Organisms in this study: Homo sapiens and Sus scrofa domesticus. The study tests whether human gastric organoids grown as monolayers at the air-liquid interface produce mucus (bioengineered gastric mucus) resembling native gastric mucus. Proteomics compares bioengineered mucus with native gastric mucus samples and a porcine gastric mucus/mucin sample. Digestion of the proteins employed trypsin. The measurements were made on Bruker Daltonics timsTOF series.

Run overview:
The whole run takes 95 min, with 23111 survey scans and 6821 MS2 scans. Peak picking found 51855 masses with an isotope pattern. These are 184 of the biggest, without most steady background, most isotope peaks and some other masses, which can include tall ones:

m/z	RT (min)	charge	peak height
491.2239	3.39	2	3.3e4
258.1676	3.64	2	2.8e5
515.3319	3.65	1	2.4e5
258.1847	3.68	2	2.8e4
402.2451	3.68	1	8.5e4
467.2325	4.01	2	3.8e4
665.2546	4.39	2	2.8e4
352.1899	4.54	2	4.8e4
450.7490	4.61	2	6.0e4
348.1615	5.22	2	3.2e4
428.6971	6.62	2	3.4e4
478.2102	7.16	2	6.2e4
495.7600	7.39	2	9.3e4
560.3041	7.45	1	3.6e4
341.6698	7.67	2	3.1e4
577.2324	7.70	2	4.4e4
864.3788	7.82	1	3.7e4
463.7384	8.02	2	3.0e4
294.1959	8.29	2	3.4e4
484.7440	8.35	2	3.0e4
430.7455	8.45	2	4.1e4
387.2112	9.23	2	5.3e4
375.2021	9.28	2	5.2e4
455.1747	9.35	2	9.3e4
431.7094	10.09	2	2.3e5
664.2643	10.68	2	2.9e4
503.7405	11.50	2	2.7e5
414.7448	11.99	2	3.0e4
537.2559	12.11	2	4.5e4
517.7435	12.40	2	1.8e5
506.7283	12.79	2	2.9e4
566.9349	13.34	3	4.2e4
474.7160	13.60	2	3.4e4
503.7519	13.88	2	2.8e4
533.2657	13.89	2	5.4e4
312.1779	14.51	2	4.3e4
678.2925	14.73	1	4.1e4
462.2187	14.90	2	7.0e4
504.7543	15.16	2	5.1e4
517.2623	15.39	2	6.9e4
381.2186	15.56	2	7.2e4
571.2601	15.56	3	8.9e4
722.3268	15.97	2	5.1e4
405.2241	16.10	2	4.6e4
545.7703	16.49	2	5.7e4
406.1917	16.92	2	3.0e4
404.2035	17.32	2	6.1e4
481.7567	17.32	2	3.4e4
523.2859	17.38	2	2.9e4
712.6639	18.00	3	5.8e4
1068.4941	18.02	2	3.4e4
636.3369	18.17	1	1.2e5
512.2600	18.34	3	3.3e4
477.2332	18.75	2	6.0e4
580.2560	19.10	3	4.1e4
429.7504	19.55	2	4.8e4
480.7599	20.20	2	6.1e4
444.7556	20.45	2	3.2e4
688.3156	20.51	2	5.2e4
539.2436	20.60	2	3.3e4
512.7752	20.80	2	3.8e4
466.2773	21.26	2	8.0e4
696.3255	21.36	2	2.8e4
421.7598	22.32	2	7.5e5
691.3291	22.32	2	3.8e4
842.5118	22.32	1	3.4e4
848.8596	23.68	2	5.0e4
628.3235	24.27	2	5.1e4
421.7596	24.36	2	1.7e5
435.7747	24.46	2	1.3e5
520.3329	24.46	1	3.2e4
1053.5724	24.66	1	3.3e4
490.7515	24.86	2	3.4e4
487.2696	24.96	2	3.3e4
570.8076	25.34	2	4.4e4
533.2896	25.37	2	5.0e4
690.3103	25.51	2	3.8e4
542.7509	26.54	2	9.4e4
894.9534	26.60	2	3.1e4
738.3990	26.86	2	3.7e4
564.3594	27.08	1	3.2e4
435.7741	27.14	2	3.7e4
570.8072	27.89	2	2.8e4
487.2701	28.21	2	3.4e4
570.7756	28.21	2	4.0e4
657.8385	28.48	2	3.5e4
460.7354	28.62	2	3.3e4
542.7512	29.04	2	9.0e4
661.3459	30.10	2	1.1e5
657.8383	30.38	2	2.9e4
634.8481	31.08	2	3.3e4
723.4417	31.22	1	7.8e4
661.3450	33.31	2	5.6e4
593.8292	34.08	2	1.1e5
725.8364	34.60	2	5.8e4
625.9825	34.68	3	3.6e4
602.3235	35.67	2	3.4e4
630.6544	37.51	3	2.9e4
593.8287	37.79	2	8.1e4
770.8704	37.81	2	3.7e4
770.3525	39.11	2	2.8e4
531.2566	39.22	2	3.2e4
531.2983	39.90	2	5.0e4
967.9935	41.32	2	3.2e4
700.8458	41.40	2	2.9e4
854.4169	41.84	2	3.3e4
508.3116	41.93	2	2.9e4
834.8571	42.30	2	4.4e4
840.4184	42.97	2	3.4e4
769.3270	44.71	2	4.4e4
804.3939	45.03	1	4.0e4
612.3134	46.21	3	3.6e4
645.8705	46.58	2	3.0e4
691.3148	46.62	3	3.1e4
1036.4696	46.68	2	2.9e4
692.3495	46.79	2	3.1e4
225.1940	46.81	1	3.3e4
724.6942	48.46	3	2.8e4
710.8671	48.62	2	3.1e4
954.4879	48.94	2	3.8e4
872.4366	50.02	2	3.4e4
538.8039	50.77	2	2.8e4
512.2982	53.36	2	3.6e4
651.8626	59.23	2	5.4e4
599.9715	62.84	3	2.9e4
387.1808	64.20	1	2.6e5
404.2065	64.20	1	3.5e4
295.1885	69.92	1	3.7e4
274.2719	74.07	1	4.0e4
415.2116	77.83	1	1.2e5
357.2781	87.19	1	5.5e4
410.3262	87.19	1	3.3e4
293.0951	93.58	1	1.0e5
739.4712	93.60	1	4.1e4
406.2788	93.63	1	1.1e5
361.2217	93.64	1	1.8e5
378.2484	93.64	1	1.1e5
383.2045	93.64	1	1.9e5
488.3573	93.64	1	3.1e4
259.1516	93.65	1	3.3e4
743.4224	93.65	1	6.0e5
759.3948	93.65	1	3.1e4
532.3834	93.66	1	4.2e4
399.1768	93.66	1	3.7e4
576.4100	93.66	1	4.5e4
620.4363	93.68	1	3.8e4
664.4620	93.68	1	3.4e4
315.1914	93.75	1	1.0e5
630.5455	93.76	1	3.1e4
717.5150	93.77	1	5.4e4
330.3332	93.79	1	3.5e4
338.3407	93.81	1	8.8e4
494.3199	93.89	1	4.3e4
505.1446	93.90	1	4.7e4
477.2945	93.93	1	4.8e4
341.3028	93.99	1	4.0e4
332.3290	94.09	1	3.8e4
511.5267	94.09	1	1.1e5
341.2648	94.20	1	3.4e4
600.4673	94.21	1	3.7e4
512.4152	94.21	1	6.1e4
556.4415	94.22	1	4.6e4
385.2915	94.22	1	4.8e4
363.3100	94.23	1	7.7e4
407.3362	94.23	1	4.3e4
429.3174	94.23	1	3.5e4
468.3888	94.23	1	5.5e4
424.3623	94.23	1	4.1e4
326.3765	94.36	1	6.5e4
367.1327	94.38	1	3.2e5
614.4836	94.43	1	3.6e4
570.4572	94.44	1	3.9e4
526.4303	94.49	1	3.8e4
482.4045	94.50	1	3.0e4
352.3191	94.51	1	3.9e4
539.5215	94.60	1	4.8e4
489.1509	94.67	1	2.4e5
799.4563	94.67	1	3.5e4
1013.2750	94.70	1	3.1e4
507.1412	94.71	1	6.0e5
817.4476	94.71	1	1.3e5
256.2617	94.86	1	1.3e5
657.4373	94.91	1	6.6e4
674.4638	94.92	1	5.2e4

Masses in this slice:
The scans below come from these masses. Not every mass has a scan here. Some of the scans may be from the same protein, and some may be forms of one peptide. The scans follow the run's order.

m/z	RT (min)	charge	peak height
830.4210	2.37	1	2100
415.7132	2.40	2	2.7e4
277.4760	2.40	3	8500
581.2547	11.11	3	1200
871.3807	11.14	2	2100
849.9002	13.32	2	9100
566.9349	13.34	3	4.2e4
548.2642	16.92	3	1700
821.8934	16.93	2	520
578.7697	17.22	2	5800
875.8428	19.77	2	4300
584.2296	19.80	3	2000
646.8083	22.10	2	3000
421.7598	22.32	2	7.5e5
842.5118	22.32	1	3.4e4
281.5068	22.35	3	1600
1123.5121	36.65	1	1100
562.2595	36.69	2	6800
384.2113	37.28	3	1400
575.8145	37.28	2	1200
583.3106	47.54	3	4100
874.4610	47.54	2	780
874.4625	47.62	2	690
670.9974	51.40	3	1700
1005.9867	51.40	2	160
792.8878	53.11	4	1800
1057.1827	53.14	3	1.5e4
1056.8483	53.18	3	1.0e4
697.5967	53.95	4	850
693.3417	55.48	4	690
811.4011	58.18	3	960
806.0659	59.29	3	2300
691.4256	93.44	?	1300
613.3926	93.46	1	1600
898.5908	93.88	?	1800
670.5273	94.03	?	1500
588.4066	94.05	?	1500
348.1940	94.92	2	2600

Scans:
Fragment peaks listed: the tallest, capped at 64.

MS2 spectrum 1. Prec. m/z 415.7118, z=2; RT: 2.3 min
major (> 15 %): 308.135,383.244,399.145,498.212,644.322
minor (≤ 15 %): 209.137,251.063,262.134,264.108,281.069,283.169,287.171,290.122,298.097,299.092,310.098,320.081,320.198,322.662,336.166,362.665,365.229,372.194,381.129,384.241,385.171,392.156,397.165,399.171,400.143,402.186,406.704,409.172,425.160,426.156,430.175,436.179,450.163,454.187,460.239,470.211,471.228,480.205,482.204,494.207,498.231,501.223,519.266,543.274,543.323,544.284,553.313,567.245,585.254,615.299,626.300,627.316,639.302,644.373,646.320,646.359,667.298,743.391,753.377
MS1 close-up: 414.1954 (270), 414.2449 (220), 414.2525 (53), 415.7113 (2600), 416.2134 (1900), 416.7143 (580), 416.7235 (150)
First choice: SVTC(+57.02)HVK
Match confidence: high
Also possible: none close
Protein: Immunoglobulin heavy constant alpha 1 (IGHA1, P01876) (or a close relative)
Peak identities: 298.097 internal C(+57.02)H, 322.662 y5^2, 365.229 y3-H2O, 372.194 y6^2, 383.244 y3, 397.165 internal C(+57.02)HV, 399.145 internal TC(+57.02)H, 406.704 p-H2O^2, 430.175 b4-H2O, 498.212 internal VTC(+57.02)H, 543.274 y4, 567.245 b5-H2O, 585.254 b5, 626.300 y5-H2O, 644.322 y5, 743.391 y6

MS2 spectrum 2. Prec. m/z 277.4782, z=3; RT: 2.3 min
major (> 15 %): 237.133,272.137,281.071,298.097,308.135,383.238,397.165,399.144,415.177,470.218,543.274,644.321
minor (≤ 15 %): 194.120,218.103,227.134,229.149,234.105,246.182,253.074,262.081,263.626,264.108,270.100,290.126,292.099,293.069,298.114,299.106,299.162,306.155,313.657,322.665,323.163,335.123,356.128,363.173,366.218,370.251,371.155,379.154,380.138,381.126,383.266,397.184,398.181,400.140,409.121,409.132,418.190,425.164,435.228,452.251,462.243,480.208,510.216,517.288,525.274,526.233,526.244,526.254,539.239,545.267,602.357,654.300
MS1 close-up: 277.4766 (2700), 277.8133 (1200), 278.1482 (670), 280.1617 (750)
The same neutral mass as scan 1, at another charge and at about the same time. The peaks in common include scan 1's y3, y4, y5 and y5^2.
First choice: SVTC(+57.02)HVK
Match confidence: high
Also possible: none close
Protein: Immunoglobulin heavy constant alpha 1 (IGHA1, P01876) (or a close relative)
Peak identities: 246.182 y2, 263.626 y4-NH3^2, 272.137 y4^2, 313.657 y5-H2O^2, 322.665 y5^2, 366.218 y3-NH3, 383.238 y3, 397.165 internal C(+57.02)HV, 399.144 internal TC(+57.02)H, 526.244 y4-NH3, 543.274 y4, 644.321 y5

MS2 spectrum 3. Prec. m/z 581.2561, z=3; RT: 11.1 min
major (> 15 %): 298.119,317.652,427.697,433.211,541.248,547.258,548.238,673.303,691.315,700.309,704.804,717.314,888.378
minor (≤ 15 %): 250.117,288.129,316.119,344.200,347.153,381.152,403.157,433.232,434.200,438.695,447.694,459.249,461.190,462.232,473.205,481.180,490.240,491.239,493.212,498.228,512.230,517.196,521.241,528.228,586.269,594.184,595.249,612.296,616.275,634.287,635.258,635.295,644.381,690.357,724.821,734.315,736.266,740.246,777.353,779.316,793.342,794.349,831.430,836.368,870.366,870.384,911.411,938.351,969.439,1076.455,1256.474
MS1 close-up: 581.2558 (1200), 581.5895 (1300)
First choice: GGSGGGGSISGGGYGSGGGSGGR
Match confidence: high
Also possible: none close
Protein: Keratin, type II cytoskeletal 2 epidermal (KRT2, P35908) (or a close relative), a common contaminant
Peak identities: 298.119 b5-H2O, 317.652 y8^2, 427.697 y10^2, 433.211 y5, 447.694 y11-NH3^2, 473.205 y6-NH3, 490.240 y6, 517.196 b8, 547.258 y7, 616.275 y8-H2O, 634.287 y8, 673.303 y9-H2O, 691.315 y9, 704.804 y18-H2O^2, 717.314 b10, 836.368 y10-H2O, 870.366 b13-H2O, 888.378 b13, 911.411 y11

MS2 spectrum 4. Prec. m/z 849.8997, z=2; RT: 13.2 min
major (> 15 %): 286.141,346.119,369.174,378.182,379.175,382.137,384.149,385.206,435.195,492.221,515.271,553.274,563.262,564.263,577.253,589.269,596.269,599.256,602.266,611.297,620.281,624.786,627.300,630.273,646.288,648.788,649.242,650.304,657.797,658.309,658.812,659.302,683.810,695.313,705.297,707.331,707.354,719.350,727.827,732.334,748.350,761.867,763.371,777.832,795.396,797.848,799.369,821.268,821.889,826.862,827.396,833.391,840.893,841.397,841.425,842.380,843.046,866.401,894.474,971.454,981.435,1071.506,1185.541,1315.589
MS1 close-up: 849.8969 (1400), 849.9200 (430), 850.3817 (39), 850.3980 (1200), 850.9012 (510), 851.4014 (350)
First choice: GEVVENTHNVGAGGC(+57.02)AK
Match confidence: very high
Also possible: none close
Protein: Gastrokine-2 (GKN2, Q86XP6)
Peak identities: 286.141 b3, 346.119 internal AGGC(+57.02), 378.182 y3, 385.206 b4, 435.195 y4, 492.221 y5, 563.262 y6, 620.281 y7, 648.788 y13-H2O^2, 657.797 y13^2, 707.331 y14^2, 719.350 y8, 748.350 y15-NH3^2, 833.391 y9, 840.893 p-H2O^2, 841.397 p-H2O^2 13C, 866.401 b8, 1071.506 y11, 1185.541 y12

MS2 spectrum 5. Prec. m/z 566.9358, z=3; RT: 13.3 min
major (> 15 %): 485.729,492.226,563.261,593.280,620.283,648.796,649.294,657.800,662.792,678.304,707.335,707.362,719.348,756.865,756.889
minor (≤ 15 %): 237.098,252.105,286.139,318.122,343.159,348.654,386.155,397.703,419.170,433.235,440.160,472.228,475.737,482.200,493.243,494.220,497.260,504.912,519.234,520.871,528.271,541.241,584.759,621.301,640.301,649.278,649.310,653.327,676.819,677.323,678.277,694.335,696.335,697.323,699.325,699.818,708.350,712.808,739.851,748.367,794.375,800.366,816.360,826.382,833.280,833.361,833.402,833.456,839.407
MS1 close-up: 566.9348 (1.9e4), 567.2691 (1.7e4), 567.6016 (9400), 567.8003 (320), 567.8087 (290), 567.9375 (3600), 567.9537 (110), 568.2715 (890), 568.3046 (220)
Same neutral mass as scan 4, at another charge and at about the same time. Shared peaks include that scan's b3, y5, y6, y7, y8, y9, y13^2 and y14^2.
First choice: GEVVENTHNVGAGGC(+57.02)AK
Match confidence: very high
Also possible: none close
Protein: Gastrokine-2 (GKN2, Q86XP6)
Peak identities: 286.139 b3, 482.200 internal ENTH, 485.729 y10^2, 492.226 y5, 504.912 y15^3, 563.261 y6, 584.759 y12-NH3^2, 593.280 y12^2, 620.283 y7, 648.796 y13-H2O^2, 649.278 y13-NH3^2, 649.294 y13-H2O^2 13C, 657.800 y13^2, 707.335 y14^2, 719.348 y8, 756.865 y15^2, 816.360 y9-NH3, 833.402 y9

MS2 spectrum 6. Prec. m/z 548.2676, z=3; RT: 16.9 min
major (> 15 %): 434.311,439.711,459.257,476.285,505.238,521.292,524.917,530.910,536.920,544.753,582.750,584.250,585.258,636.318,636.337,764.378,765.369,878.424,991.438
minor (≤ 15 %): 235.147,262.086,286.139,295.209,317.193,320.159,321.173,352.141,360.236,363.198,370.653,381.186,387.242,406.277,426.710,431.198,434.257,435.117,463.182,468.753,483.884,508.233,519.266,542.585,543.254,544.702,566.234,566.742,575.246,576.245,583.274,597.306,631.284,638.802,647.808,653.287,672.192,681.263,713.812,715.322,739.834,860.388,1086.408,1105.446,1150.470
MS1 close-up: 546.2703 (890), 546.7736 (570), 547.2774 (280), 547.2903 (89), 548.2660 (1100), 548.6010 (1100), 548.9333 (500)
First choice: AKYIC(+57.02)ENQDSISSK
Match confidence: very high
Also possible: none close
Protein: Albumin (ALB, P02768)
Peak identities: 321.173 y3, 363.198 b3, 431.198 b7-H2O^2, 434.257 y4, 439.711 y8^2, 459.257 b4-NH3, 476.285 b4, 521.292 y5, 542.585 p-NH3^3, 575.246 y10-H2O^2, 584.250 y10^2, 636.318 b5, 653.287 b11-NH3^2, 713.812 y12-NH3^2, 739.834 b13-H2O^2, 764.378 y7, 765.369 b6, 878.424 y8, 1105.446 b9-NH3, 1150.470 y10-NH3

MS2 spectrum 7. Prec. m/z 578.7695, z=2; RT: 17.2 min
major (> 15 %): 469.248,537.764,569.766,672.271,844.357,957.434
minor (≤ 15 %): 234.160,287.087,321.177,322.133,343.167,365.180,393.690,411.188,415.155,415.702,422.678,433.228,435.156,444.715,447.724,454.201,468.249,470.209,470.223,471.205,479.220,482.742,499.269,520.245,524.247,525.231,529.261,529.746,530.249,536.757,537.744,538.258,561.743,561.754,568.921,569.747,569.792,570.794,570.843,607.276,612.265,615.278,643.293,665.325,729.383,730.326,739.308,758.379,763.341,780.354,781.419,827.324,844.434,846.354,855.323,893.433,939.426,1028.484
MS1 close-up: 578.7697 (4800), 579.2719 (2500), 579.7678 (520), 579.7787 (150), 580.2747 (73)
First choice: QALDNM(+15.99)FSSK
Match confidence: very high
Also possible: none close
Protein: Gastrokine-2 (GKN2, Q86XP6)
Peak identities: 321.177 y3, 411.188 b4-NH3, 422.678 y7^2, 468.249 y4, 470.209 y8-H2O^2, 479.220 y8^2, 524.247 b5-H2O, 525.231 b5-NH3, 569.766 p-H2O^2, 615.278 y5, 665.325 y6-CH4SO, 672.271 b6-NH3, 780.354 y7-CH4SO, 827.324 y7-NH3, 844.357 y7, 893.433 y8-CH4SO, 939.426 y8-H2O, 957.434 y8, 1028.484 y9

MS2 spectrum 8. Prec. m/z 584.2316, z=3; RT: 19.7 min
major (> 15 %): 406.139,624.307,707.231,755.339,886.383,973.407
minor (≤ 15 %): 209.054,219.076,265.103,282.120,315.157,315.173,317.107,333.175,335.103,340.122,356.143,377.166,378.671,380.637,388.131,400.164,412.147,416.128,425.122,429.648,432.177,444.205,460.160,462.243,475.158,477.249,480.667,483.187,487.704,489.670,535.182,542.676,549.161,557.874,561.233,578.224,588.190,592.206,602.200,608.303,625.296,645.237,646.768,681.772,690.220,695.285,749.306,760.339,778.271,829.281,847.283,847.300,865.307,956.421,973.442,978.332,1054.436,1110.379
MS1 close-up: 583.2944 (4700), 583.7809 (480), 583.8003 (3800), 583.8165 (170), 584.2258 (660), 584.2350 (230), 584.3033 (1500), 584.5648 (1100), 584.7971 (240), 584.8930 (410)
First choice: ADGESC(+57.02)SASMMYQEGK
Match confidence: high
Also possible: none close
Protein: Antithrombin-III (SERPINC1, P01008)
Peak identities: 333.175 y3, 335.103 internal SC(+57.02)S, 406.139 internal SC(+57.02)SA, 444.205 y4-NH3, 460.160 b5, 578.224 p-H2O^3, 624.307 y5, 707.231 b7, 755.339 y6, 778.271 b8, 847.283 b9-H2O, 865.307 b9, 886.383 y7, 973.407 y8, 978.332 b10-H2O

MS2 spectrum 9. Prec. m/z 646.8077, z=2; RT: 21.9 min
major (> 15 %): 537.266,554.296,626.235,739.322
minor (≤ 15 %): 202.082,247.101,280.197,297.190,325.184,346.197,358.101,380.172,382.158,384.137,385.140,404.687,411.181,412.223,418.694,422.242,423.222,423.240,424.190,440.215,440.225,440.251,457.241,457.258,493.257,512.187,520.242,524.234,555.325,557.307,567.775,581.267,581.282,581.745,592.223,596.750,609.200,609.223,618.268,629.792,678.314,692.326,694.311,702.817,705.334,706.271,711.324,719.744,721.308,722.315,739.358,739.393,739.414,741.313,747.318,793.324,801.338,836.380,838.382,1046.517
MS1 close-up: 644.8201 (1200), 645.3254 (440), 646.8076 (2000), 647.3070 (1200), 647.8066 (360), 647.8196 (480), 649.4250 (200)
First choice: MDHQNIPPLNN
Match confidence: very high
Also possible: none close
Protein: Gastrokine-2 (GKN2, Q86XP6)
Peak identities: 247.101 y2, 380.172 internal HQN, 384.137 b3, 418.694 b7^2, 422.242 internal NIPP, 440.215 y4-NH3, 457.241 y4, 493.257 internal HQNI, 512.187 b4, 537.266 y5-NH3, 554.296 y5, 581.282 y10^2, 609.200 b5-NH3, 626.235 b5, 711.324 a6, 721.308 b6-H2O, 739.322 b6, 836.380 b7, 1046.517 b9

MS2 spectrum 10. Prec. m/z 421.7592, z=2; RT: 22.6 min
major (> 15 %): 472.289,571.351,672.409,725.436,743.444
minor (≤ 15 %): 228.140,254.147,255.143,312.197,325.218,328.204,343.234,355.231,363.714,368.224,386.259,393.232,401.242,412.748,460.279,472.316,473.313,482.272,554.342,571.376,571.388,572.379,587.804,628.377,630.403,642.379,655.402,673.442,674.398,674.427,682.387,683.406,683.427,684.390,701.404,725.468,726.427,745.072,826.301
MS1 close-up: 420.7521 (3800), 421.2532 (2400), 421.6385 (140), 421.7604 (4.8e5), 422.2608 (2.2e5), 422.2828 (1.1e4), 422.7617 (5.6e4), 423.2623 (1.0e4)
First choice: VATVSLPR
Match confidence: moderate
Also possible: none close
Protein: Trypsin (P00761, Sus scrofa), if the peptide is right
Peak identities: 254.147 b3-H2O, 255.143 y2-NH3, 363.714 y7-NH3^2, 368.224 y3-NH3, 401.242 internal TVSL, 412.748 p-H2O^2, 472.289 y4, 571.351 b6, 672.409 y6, 725.436 y7-H2O, 726.427 y7-NH3, 743.444 y7

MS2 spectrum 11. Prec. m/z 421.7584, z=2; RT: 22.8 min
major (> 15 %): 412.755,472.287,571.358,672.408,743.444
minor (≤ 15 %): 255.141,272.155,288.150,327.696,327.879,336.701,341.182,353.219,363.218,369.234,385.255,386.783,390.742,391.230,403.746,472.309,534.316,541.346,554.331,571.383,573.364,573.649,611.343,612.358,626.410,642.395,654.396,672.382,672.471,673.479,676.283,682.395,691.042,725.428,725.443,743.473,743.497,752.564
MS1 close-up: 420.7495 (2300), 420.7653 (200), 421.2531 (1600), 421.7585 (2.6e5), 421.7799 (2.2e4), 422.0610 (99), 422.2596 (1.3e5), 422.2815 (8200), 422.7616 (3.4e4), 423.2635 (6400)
First choice: VATVSLPR
Match confidence: high
Also possible: none close
Protein: Trypsin (P00761, Sus scrofa)
Peak identities: 255.141 y2-NH3, 327.696 y6-H2O^2, 336.701 y6^2, 353.219 b4-H2O, 363.218 y7-H2O^2, 385.255 y3, 412.755 p-H2O^2, 472.287 y4, 554.331 y5-NH3, 571.358 y5, 654.396 y6-H2O, 672.408 y6, 725.428 y7-H2O, 743.444 y7

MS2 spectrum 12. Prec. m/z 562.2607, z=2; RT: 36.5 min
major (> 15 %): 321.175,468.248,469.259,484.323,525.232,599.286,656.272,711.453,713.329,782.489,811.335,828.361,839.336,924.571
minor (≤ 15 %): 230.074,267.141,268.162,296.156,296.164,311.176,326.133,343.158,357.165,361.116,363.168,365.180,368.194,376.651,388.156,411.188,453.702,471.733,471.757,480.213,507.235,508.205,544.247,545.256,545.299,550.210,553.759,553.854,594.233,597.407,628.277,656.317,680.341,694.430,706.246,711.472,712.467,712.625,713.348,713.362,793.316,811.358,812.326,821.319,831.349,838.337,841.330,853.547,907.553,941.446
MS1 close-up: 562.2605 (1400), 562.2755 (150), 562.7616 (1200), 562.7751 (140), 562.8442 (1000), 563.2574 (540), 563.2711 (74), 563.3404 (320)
First choice: (-17.03)-QALDNMFSSK
Match confidence: very high
Also possible: none close
Protein: Gastrokine-2 (GKN2, Q86XP6)
Peak identities: 268.162 a3, 296.164 b3, 321.175 y3, 357.165 y6^2, 361.116 internal DNM, 411.188 b4, 468.248 y4, 508.205 b5-NH3, 525.232 b5, 599.286 y5, 628.277 a6, 656.272 b6, 713.329 y6, 811.335 y7-NH3, 828.361 y7, 941.446 y8

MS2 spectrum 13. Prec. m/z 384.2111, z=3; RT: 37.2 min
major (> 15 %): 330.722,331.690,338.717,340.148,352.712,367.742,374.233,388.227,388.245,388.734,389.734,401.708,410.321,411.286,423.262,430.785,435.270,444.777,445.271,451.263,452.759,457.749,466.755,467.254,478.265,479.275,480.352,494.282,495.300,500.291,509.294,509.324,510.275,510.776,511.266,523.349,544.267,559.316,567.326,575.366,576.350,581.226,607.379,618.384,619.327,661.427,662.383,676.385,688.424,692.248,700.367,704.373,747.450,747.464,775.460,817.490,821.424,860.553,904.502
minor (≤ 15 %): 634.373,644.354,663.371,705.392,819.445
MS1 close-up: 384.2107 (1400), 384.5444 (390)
First choice: LSLHRPALED
Match confidence: high
Also possible: none close
Protein: Immunoglobulin heavy constant alpha 1 (IGHA1, P01876) (or a close relative)
Peak identities: 352.712 b6^2, 388.227 b7^2, 444.777 b8^2, 451.263 b4, 466.755 y8-H2O^2, 467.254 y8-H2O^2 13C, 494.282 internal SLHR, 500.291 b9-H2O^2, 509.294 b9^2, 510.275 y9-H2O^2, 544.267 y5, 607.379 b5, 700.367 y6, 747.464 a7, 775.460 b7

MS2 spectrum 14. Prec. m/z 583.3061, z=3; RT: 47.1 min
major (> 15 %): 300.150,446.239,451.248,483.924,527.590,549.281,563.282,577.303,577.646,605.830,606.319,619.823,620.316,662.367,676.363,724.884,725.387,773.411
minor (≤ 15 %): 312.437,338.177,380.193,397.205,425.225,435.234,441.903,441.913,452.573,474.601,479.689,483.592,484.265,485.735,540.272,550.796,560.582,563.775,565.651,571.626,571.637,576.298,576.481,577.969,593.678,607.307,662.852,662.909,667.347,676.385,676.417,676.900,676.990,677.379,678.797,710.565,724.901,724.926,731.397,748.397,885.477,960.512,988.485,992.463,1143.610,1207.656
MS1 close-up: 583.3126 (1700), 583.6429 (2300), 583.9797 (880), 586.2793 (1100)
First choice: SGNTFRPEVHLLPPPS
Match confidence: very low
Also possible: none close
Protein: Immunoglobulin heavy constant alpha 1 (IGHA1, P01876) (or a close relative), if the peptide is right
Peak identities: 300.150 y3, 397.205 y4, 485.735 b9-H2O^2, 563.282 b10^2, 577.303 p-H2O^3, 619.823 b11^2, 667.347 b12-H2O^2, 676.363 b12^2, 724.884 b13^2, 725.387 b13^2 13C, 773.411 b14^2, 988.485 b9

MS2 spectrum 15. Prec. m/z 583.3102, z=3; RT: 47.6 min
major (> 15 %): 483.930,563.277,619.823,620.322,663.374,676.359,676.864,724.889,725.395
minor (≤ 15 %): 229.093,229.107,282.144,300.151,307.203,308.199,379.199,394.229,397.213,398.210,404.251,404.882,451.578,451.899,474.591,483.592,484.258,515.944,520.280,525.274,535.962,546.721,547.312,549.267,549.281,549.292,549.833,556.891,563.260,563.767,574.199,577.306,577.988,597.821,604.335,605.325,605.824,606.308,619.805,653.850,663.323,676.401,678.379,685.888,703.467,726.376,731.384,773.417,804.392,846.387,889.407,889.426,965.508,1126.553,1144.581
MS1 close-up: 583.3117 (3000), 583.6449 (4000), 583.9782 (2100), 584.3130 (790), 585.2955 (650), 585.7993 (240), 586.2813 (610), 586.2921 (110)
First choice: SGNTFRPEVHLLPPPS
Match confidence: high
Also possible: none close
Protein: Immunoglobulin heavy constant alpha 1 (IGHA1, P01876) (or a close relative)
Peak identities: 282.144 y3-H2O, 300.151 y3, 308.199 internal LPP, 379.199 y4-H2O, 397.213 y4, 563.277 b10^2, 577.306 p-H2O^3, 619.823 b11^2, 620.322 b11^2 13C, 663.323 b6, 676.359 b12^2, 676.864 b12^2 13C, 685.888 y12-H2O^2, 724.889 b13^2, 725.395 b13^2 13C, 773.417 b14^2, 889.426 b8

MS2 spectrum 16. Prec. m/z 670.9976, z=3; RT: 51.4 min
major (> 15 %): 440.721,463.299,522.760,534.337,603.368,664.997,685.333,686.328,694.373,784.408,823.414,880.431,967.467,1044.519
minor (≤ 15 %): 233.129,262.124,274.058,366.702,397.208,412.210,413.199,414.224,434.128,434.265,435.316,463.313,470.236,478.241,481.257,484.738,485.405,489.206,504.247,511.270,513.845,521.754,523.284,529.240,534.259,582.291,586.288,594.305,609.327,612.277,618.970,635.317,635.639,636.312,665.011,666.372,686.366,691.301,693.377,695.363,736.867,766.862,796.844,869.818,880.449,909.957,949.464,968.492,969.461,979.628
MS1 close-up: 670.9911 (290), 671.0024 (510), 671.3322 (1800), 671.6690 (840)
First choice: HIIVAC(+57.02)EGSPYVPVHFDA
Match confidence: very high
Also possible: none close
Protein: Ribonuclease pancreatic (RNASE1, P07998)
Peak identities: 412.210 b7^2, 440.721 b8^2, 463.299 b4, 481.257 internal PVHF, 489.206 y4, 522.760 y9^2, 534.337 b5, 664.997 p-H2O^3, 666.372 a6, 685.333 y6, 693.377 internal PYVPVH, 694.373 b6, 784.408 y7, 823.414 b7, 880.431 b8, 949.464 b9-H2O, 967.467 b9, 1044.519 y9

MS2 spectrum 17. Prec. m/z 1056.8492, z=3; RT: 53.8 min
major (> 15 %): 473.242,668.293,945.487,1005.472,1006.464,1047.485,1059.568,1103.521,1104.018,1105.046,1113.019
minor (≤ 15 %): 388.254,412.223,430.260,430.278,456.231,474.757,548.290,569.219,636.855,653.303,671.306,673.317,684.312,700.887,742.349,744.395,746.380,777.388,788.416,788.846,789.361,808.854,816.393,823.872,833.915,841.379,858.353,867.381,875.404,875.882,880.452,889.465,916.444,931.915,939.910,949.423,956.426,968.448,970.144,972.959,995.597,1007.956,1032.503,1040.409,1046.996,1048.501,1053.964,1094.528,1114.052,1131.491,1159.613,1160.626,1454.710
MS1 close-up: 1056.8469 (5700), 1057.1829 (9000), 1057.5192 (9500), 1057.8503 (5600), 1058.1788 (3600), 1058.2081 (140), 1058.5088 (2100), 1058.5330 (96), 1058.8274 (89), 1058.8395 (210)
First choice: NFPPSQDASGDLYTTSSQLTLPATQC(+57.02)LAGK
Match confidence: high
Also possible: none close
Protein: Immunoglobulin heavy constant alpha 1 (IGHA1, P01876)
Peak identities: 388.254 y4, 456.231 b4, 473.242 y9^2, 548.290 y5, 636.855 y12^2, 653.303 b6-H2O, 671.306 b6, 700.887 y13^2, 744.395 y14^2, 777.388 y7, 880.452 y17-NH3^2, 945.487 y9, 1159.613 y11

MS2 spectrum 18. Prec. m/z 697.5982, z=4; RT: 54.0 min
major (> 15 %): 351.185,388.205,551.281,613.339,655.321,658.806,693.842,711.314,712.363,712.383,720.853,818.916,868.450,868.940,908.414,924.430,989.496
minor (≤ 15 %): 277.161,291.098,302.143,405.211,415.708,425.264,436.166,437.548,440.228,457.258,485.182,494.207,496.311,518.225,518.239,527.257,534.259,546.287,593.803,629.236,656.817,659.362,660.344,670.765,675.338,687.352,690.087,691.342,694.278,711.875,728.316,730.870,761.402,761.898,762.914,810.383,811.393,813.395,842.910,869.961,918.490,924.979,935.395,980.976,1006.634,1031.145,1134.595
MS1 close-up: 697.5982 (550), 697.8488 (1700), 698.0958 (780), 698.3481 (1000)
First choice: C(+57.02)KPVNTFVHEPLVDVQNVC(+57.02)FQEK
Match confidence: high
Also possible: none close
Protein: Ribonuclease pancreatic (RNASE1, P07998)
Peak identities: 436.166 internal C(+57.02)FQ, 518.225 y8-NH3^2, 534.259 y4-NH3, 546.287 b14^3, 551.281 y4, 655.321 b11^2, 694.278 y5-NH3, 711.314 y5, 711.875 b12^2, 730.870 y12-H2O^2, 761.402 b13^2, 761.898 b13^2 13C, 810.383 y6, 811.393 y6 13C, 818.916 b14^2, 868.450 b15^2, 924.430 y7, 980.976 b17-NH3^2, 989.496 b17^2

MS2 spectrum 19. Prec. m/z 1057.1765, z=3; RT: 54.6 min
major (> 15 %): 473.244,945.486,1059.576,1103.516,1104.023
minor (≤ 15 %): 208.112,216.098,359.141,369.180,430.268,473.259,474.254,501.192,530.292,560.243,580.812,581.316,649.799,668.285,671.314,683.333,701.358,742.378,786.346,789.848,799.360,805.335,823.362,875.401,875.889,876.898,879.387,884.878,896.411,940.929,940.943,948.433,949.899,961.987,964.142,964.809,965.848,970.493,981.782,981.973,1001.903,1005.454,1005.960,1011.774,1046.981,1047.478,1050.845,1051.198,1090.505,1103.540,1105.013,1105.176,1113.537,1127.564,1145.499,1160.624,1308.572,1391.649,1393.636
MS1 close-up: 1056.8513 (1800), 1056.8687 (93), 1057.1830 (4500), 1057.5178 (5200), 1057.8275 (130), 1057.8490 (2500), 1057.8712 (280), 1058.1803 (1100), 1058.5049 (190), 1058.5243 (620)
First choice: NFPPSQDASGDLYTTSSQLTLPATQC(+57.02)LAGK as its M+1 isotope
Match confidence: low
Also possible: none close
Protein: Immunoglobulin heavy constant alpha 1 (IGHA1, P01876), if the peptide is right
Peak identities: 216.098 internal ASG, 473.244 y9^2, 671.314 b6, 786.346 b7, 945.486 y9, 961.987 y18-NH3^2, 970.493 y18^2, 1050.845 p-H2O^3

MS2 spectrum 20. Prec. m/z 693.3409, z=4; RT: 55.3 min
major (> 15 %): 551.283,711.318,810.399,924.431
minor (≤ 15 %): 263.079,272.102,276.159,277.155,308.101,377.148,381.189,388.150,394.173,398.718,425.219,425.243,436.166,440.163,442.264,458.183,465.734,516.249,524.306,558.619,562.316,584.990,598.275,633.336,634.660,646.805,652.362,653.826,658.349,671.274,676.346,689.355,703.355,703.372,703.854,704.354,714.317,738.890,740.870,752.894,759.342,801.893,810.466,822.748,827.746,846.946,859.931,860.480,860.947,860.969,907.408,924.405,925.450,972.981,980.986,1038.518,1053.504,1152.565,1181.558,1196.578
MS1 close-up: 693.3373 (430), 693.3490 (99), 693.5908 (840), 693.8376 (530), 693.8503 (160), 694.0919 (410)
Against scan 18, this peptide measures about 17.03 Da lighter. Shared peaks include that scan's y4, y5 and y7. Shifted by that mass, divided by the ion's charge: that scan's b11^2 to 646.805, b12^2 to 703.355, b13^2 to 752.894, b14^2 to 810.399, b15^2 to 859.931.
First choice: C(+39.99)KPVNTFVHEPLVDVQNVC(+57.02)FQEK
Match confidence: moderate
Also possible: none close
Protein: Ribonuclease pancreatic (RNASE1, P07998), if the peptide is right
Peak identities: 272.102 b2, 276.159 y2, 425.243 internal PLVD, 436.166 internal C(+57.02)FQ, 524.306 internal PLVDV, 551.283 y4, 598.275 b10^2, 646.805 b11^2, 703.355 b12^2, 711.318 y5, 752.894 b13^2, 801.893 b14-NH3^2, 810.399 b14^2, 859.931 b15^2, 907.408 y7-NH3, 924.431 y7, 980.986 b17^2

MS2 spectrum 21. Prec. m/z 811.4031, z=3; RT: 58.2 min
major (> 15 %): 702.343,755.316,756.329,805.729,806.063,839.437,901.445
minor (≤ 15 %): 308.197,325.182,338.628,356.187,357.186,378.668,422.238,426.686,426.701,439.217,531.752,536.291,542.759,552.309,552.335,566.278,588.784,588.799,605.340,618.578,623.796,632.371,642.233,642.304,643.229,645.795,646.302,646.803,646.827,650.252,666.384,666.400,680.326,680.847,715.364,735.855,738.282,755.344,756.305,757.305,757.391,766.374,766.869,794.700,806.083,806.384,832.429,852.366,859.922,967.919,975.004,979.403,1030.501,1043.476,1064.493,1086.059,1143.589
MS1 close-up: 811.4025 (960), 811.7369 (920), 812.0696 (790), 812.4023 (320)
First choice: M(+15.99)DHQNIPPLNNLQWYIYEK
Match confidence: very high
Also possible: none close
Protein: Gastrokine-2 (GKN2, Q86XP6)
Peak identities: 308.197 internal IPP, 422.238 internal NIPP, 426.686 b7^2, 439.217 y3, 531.752 b9^2, 552.309 y4, 588.784 b10^2, 642.233 b5, 645.795 b11^2, 646.302 b11^2 13C, 646.803 b11^2 13C2, 702.343 b12^2, 715.364 y5, 738.282 b6-NH3, 755.316 b6, 766.374 b13^2, 805.729 p-NH3^3, 806.063 p-NH3^3 13C, 839.437 y13^2, 852.366 b7, 901.445 y6

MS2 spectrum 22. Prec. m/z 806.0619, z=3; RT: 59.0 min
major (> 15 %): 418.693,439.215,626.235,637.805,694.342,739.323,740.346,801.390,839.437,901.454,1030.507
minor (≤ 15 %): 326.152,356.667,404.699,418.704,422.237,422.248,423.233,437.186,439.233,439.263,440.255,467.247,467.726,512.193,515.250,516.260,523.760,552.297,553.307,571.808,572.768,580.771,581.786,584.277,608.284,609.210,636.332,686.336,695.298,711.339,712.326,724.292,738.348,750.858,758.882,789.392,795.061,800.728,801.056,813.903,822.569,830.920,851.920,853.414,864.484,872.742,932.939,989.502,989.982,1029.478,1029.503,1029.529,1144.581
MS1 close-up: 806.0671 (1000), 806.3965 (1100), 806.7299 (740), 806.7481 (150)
Relative to scan 21, this peptide measures about 16.02 Da lighter. Recurring here: that scan's y3, y4, y6 and y13^2. Shifted by that mass, divided by the ion's charge: that scan's b10^2 to 580.771, b12^2 to 694.342.
First choice: MDHQNIPPLNNLQWYIYEK
Match confidence: very high
Also possible: none close
Protein: Gastrokine-2 (GKN2, Q86XP6)
Peak identities: 418.693 b7^2, 422.237 internal NIPP, 439.215 y3, 439.233 internal PLNN, 512.193 b4, 515.250 y7^2, 523.760 b9^2, 552.297 y4, 571.808 y8^2, 580.771 b10^2, 609.210 b5-NH3, 626.235 b5, 637.805 b11^2, 694.342 b12^2, 739.323 b6, 830.920 y13-NH3^2, 839.437 y13^2, 901.454 y6, 932.939 b15^2, 989.502 b16^2, 1029.478 b9-NH3, 1029.503 y7

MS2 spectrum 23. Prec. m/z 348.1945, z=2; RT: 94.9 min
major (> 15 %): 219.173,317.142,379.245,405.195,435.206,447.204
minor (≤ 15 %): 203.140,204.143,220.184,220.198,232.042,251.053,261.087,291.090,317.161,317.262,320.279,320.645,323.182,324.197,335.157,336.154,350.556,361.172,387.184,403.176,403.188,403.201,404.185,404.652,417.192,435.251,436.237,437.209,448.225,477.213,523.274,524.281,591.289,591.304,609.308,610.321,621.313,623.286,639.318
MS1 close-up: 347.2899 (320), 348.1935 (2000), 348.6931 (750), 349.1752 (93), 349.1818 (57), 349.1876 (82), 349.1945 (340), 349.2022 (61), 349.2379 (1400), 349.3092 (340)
First choice: KIHPGGS
Match confidence: very low
Also possible: none close
Protein: CFA20 domain-containing protein (A0A8D0ZJ87, Sus scrofa), if the peptide is right
Peak identities: 317.142 y4, 379.245 b3

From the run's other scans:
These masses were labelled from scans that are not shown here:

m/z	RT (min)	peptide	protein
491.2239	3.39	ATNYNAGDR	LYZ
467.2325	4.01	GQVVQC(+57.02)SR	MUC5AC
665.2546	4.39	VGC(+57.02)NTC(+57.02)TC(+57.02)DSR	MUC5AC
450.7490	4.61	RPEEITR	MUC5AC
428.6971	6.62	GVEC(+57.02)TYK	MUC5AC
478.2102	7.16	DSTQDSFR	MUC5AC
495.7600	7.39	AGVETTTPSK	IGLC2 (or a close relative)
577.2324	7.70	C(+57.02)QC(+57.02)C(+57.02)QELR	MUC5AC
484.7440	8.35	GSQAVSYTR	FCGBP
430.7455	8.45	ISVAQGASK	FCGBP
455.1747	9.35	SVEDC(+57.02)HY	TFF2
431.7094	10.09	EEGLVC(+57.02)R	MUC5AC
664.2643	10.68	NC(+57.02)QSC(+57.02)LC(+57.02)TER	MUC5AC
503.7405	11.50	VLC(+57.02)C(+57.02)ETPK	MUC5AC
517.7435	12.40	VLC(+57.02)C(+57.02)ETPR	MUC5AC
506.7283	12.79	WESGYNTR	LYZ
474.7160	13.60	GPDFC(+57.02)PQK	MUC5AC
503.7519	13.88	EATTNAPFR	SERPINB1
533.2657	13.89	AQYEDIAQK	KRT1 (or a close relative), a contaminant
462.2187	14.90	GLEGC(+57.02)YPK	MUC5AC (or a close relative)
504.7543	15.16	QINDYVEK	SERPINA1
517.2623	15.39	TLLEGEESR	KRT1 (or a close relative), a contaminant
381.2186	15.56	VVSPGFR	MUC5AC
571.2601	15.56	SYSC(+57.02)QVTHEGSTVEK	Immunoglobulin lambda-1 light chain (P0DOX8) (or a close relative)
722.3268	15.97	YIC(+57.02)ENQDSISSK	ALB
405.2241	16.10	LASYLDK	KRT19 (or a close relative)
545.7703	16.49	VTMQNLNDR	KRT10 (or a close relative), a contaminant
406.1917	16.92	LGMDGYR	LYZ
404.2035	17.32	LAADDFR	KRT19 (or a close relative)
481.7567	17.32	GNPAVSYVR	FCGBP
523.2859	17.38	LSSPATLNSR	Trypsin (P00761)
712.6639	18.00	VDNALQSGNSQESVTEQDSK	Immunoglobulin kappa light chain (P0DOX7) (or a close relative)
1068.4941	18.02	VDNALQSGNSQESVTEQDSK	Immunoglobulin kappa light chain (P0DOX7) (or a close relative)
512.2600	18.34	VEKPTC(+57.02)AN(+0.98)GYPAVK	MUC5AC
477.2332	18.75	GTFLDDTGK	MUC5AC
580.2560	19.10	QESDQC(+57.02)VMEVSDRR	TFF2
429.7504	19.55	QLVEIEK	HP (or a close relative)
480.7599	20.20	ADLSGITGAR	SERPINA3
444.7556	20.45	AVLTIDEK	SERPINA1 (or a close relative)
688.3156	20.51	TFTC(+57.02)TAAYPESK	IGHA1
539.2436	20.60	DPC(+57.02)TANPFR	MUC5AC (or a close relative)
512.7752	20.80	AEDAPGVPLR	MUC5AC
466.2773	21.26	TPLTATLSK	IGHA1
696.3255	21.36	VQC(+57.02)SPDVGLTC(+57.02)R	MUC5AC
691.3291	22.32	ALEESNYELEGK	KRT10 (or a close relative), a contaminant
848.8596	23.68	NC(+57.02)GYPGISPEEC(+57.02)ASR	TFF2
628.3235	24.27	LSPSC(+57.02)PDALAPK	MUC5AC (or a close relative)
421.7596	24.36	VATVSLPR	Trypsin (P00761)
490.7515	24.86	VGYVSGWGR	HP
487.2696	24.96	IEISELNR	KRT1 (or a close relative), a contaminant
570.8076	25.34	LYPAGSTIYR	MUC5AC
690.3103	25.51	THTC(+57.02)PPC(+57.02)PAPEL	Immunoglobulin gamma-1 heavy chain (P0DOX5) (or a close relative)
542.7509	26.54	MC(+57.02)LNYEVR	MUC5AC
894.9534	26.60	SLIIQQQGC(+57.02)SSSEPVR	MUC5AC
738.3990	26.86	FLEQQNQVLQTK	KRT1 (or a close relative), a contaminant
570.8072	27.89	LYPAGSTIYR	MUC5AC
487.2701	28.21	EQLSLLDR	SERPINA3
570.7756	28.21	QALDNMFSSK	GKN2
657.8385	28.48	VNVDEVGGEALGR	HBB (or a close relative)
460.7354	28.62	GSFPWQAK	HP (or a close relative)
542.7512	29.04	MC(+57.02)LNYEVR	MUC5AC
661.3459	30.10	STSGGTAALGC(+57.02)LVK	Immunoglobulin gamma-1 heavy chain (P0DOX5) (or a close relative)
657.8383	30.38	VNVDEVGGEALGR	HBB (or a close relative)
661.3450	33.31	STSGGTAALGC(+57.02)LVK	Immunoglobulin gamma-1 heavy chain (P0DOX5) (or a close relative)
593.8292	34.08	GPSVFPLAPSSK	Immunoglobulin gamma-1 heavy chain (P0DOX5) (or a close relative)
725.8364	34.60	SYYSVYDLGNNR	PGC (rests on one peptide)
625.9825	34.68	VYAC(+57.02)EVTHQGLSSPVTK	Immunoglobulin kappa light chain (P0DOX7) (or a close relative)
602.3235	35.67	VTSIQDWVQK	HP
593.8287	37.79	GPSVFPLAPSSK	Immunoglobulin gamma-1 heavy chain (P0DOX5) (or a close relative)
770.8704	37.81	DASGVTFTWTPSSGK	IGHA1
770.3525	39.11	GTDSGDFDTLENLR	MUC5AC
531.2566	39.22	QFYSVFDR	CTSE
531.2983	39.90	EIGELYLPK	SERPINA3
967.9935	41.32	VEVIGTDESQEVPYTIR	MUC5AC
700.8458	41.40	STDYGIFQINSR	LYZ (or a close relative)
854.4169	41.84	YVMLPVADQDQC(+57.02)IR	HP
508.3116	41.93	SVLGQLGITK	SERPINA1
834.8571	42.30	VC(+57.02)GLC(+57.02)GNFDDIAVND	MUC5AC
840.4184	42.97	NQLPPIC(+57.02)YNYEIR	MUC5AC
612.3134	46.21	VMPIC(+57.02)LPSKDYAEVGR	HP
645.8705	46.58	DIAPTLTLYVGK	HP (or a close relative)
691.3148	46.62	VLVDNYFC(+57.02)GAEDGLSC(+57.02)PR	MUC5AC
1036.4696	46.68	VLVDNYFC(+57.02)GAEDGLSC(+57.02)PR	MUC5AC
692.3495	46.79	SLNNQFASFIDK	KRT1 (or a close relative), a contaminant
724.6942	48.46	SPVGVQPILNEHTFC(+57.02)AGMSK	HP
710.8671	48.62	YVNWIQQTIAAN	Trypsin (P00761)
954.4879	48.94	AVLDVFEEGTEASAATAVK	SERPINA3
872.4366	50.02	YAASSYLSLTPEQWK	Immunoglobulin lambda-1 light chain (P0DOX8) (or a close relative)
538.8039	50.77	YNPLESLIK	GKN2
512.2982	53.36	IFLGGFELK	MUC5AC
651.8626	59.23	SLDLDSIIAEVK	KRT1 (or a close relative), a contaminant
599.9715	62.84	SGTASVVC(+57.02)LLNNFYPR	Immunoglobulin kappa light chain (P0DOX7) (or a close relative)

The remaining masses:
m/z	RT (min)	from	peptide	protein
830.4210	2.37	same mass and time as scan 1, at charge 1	SVTC(+57.02)HVK	IGHA1 (or a close relative)
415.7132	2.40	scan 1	SVTC(+57.02)HVK	IGHA1 (or a close relative)
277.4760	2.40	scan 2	SVTC(+57.02)HVK	IGHA1 (or a close relative)
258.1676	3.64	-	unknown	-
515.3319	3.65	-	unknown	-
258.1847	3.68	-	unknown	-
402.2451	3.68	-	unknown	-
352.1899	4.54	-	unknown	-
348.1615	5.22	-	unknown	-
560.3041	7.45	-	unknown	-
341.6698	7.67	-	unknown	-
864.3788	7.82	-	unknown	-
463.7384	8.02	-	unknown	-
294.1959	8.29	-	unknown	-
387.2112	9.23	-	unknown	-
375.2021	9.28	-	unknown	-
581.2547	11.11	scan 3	GGSGGGGSISGGGYGSGGGSGGR	KRT2 (or a close relative), a contaminant
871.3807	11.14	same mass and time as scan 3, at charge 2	GGSGGGGSISGGGYGSGGGSGGR	KRT2 (or a close relative), a contaminant
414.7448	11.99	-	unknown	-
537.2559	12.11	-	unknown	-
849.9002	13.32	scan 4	GEVVENTHNVGAGGC(+57.02)AK	GKN2
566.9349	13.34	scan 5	GEVVENTHNVGAGGC(+57.02)AK	GKN2
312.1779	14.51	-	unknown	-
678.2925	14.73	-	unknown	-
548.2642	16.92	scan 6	AKYIC(+57.02)ENQDSISSK	ALB
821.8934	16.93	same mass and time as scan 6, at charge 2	AKYIC(+57.02)ENQDSISSK	ALB
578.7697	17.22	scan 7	QALDNM(+15.99)FSSK	GKN2
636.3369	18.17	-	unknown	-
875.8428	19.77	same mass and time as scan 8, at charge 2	ADGESC(+57.02)SASMMYQEGK	SERPINC1
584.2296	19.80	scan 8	ADGESC(+57.02)SASMMYQEGK	SERPINC1
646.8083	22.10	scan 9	MDHQNIPPLNN	GKN2
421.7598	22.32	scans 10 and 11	VATVSLPR	Trypsin (P00761)
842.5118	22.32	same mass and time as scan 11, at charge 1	VATVSLPR	Trypsin (P00761)
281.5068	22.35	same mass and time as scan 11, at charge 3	VATVSLPR	Trypsin (P00761)
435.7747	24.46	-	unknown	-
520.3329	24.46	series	probably a PEG-type polymer or detergent, in a series 44.026 Da apart in neutral mass	-
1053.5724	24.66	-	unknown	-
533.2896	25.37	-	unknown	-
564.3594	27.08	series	probably a PEG-type polymer or detergent, in a series 44.026 Da apart in neutral mass	-
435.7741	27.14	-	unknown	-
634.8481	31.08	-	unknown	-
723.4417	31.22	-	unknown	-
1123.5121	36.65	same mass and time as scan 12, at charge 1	(-17.03)-QALDNMFSSK	GKN2
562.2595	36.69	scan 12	(-17.03)-QALDNMFSSK	GKN2
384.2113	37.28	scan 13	LSLHRPALED	IGHA1 (or a close relative)
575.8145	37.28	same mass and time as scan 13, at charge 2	LSLHRPALED	IGHA1 (or a close relative)
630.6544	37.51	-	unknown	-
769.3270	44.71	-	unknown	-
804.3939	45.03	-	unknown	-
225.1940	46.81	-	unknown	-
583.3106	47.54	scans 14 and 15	SGNTFRPEVHLLPPPS	IGHA1 (or a close relative)
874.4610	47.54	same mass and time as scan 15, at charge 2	SGNTFRPEVHLLPPPS	IGHA1 (or a close relative)
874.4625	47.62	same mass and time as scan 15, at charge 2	SGNTFRPEVHLLPPPS	IGHA1 (or a close relative)
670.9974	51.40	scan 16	HIIVAC(+57.02)EGSPYVPVHFDA	RNASE1
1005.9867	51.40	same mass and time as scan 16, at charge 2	HIIVAC(+57.02)EGSPYVPVHFDA	RNASE1
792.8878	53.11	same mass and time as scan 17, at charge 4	NFPPSQDASGDLYTTSSQLTLPATQC(+57.02)LAGK	IGHA1
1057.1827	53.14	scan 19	NFPPSQDASGDLYTTSSQLTLPATQC(+57.02)LAGK as its M+1 isotope (only a guess)	IGHA1, if the peptide is right
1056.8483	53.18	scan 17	NFPPSQDASGDLYTTSSQLTLPATQC(+57.02)LAGK	IGHA1
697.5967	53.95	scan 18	C(+57.02)KPVNTFVHEPLVDVQNVC(+57.02)FQEK	RNASE1
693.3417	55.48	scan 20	C(+39.99)KPVNTFVHEPLVDVQNVC(+57.02)FQEK (uncertain)	RNASE1, if the peptide is right
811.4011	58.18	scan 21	M(+15.99)DHQNIPPLNNLQWYIYEK	GKN2
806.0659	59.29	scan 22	MDHQNIPPLNNLQWYIYEK	GKN2
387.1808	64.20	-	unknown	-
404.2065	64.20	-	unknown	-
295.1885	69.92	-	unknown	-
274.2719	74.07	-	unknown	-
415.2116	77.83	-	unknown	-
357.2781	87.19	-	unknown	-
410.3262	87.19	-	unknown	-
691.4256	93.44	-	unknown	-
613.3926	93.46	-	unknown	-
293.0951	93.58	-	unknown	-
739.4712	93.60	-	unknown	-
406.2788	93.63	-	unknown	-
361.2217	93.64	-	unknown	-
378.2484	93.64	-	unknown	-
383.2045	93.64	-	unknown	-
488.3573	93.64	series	probably a PEG-type polymer or detergent, in a series 44.026 Da apart in neutral mass	-
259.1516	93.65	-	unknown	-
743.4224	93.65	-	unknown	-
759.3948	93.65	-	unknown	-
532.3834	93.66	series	probably a PEG-type polymer or detergent, in a series 44.026 Da apart in neutral mass	-
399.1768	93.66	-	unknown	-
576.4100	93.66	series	probably a PEG-type polymer or detergent, in a series 44.026 Da apart in neutral mass	-
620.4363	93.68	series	probably a PEG-type polymer or detergent, in a series 44.026 Da apart in neutral mass	-
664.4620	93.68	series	probably a PEG-type polymer or detergent, in a series 44.026 Da apart in neutral mass	-
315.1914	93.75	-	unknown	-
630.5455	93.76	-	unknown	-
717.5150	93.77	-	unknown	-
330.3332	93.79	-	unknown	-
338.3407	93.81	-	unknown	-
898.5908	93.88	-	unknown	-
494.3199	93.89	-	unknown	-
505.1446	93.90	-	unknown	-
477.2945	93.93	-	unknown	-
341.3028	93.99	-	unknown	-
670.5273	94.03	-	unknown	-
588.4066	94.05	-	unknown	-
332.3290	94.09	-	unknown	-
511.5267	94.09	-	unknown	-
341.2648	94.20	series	probably a PEG-type polymer or detergent, in a series 44.026 Da apart in neutral mass	-
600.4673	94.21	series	probably a PEG-type polymer or detergent, in a series 44.026 Da apart in neutral mass	-
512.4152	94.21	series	probably a PEG-type polymer or detergent, in a series 44.026 Da apart in neutral mass	-
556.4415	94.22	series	probably a PEG-type polymer or detergent, in a series 44.026 Da apart in neutral mass	-
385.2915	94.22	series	probably a PEG-type polymer or detergent, in a series 44.026 Da apart in neutral mass	-
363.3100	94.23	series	probably a PEG-type polymer or detergent, in a series 44.026 Da apart in neutral mass	-
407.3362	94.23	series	probably a PEG-type polymer or detergent, in a series 44.026 Da apart in neutral mass	-
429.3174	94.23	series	probably a PEG-type polymer or detergent, in a series 44.026 Da apart in neutral mass	-
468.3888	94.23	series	probably a PEG-type polymer or detergent, in a series 44.026 Da apart in neutral mass	-
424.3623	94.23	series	probably a PEG-type polymer or detergent, in a series 44.026 Da apart in neutral mass	-
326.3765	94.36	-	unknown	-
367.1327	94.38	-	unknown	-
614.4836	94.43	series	probably a PEG-type polymer or detergent, in a series 44.026 Da apart in neutral mass	-
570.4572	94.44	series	probably a PEG-type polymer or detergent, in a series 44.026 Da apart in neutral mass	-
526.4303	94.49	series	probably a PEG-type polymer or detergent, in a series 44.026 Da apart in neutral mass	-
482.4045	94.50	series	probably a PEG-type polymer or detergent, in a series 44.026 Da apart in neutral mass	-
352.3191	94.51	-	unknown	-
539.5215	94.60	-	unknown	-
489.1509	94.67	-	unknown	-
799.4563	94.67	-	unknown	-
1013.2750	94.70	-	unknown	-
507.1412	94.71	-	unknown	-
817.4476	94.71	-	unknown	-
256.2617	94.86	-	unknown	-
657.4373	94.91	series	probably a PEG-type polymer or detergent, in a series 44.026 Da apart in neutral mass	-
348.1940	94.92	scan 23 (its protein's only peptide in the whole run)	KIHPGGS (only a guess)	CFA20 domain-containing protein (A0A8D0ZJ87), if the peptide is right (rests on one peptide)
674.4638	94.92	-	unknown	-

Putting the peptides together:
- Scans 1, 2, 13, 15 and 17: 4 peptides of Immunoglobulin heavy constant alpha 1 (IGHA1, P01876). These scans cover residues 52-88, 127-136 and 222-237 of its 398 residues. 3 of the peptides could also come from a close relative. Scans 14 and 19 may belong here too.
- Scans 4, 5, 7, 9, 12, 21 and 22: 4 peptides of Gastrokine-2 (GKN2, Q86XP6). These scans cover residues 86-114 and 151-167 of its 184 residues.
- Scans 16 and 18: 2 peptides of Ribonuclease pancreatic (RNASE1, P07998). These scans cover residues 68-90 and 133-150 of its 156 residues. Scan 20 may belong here too.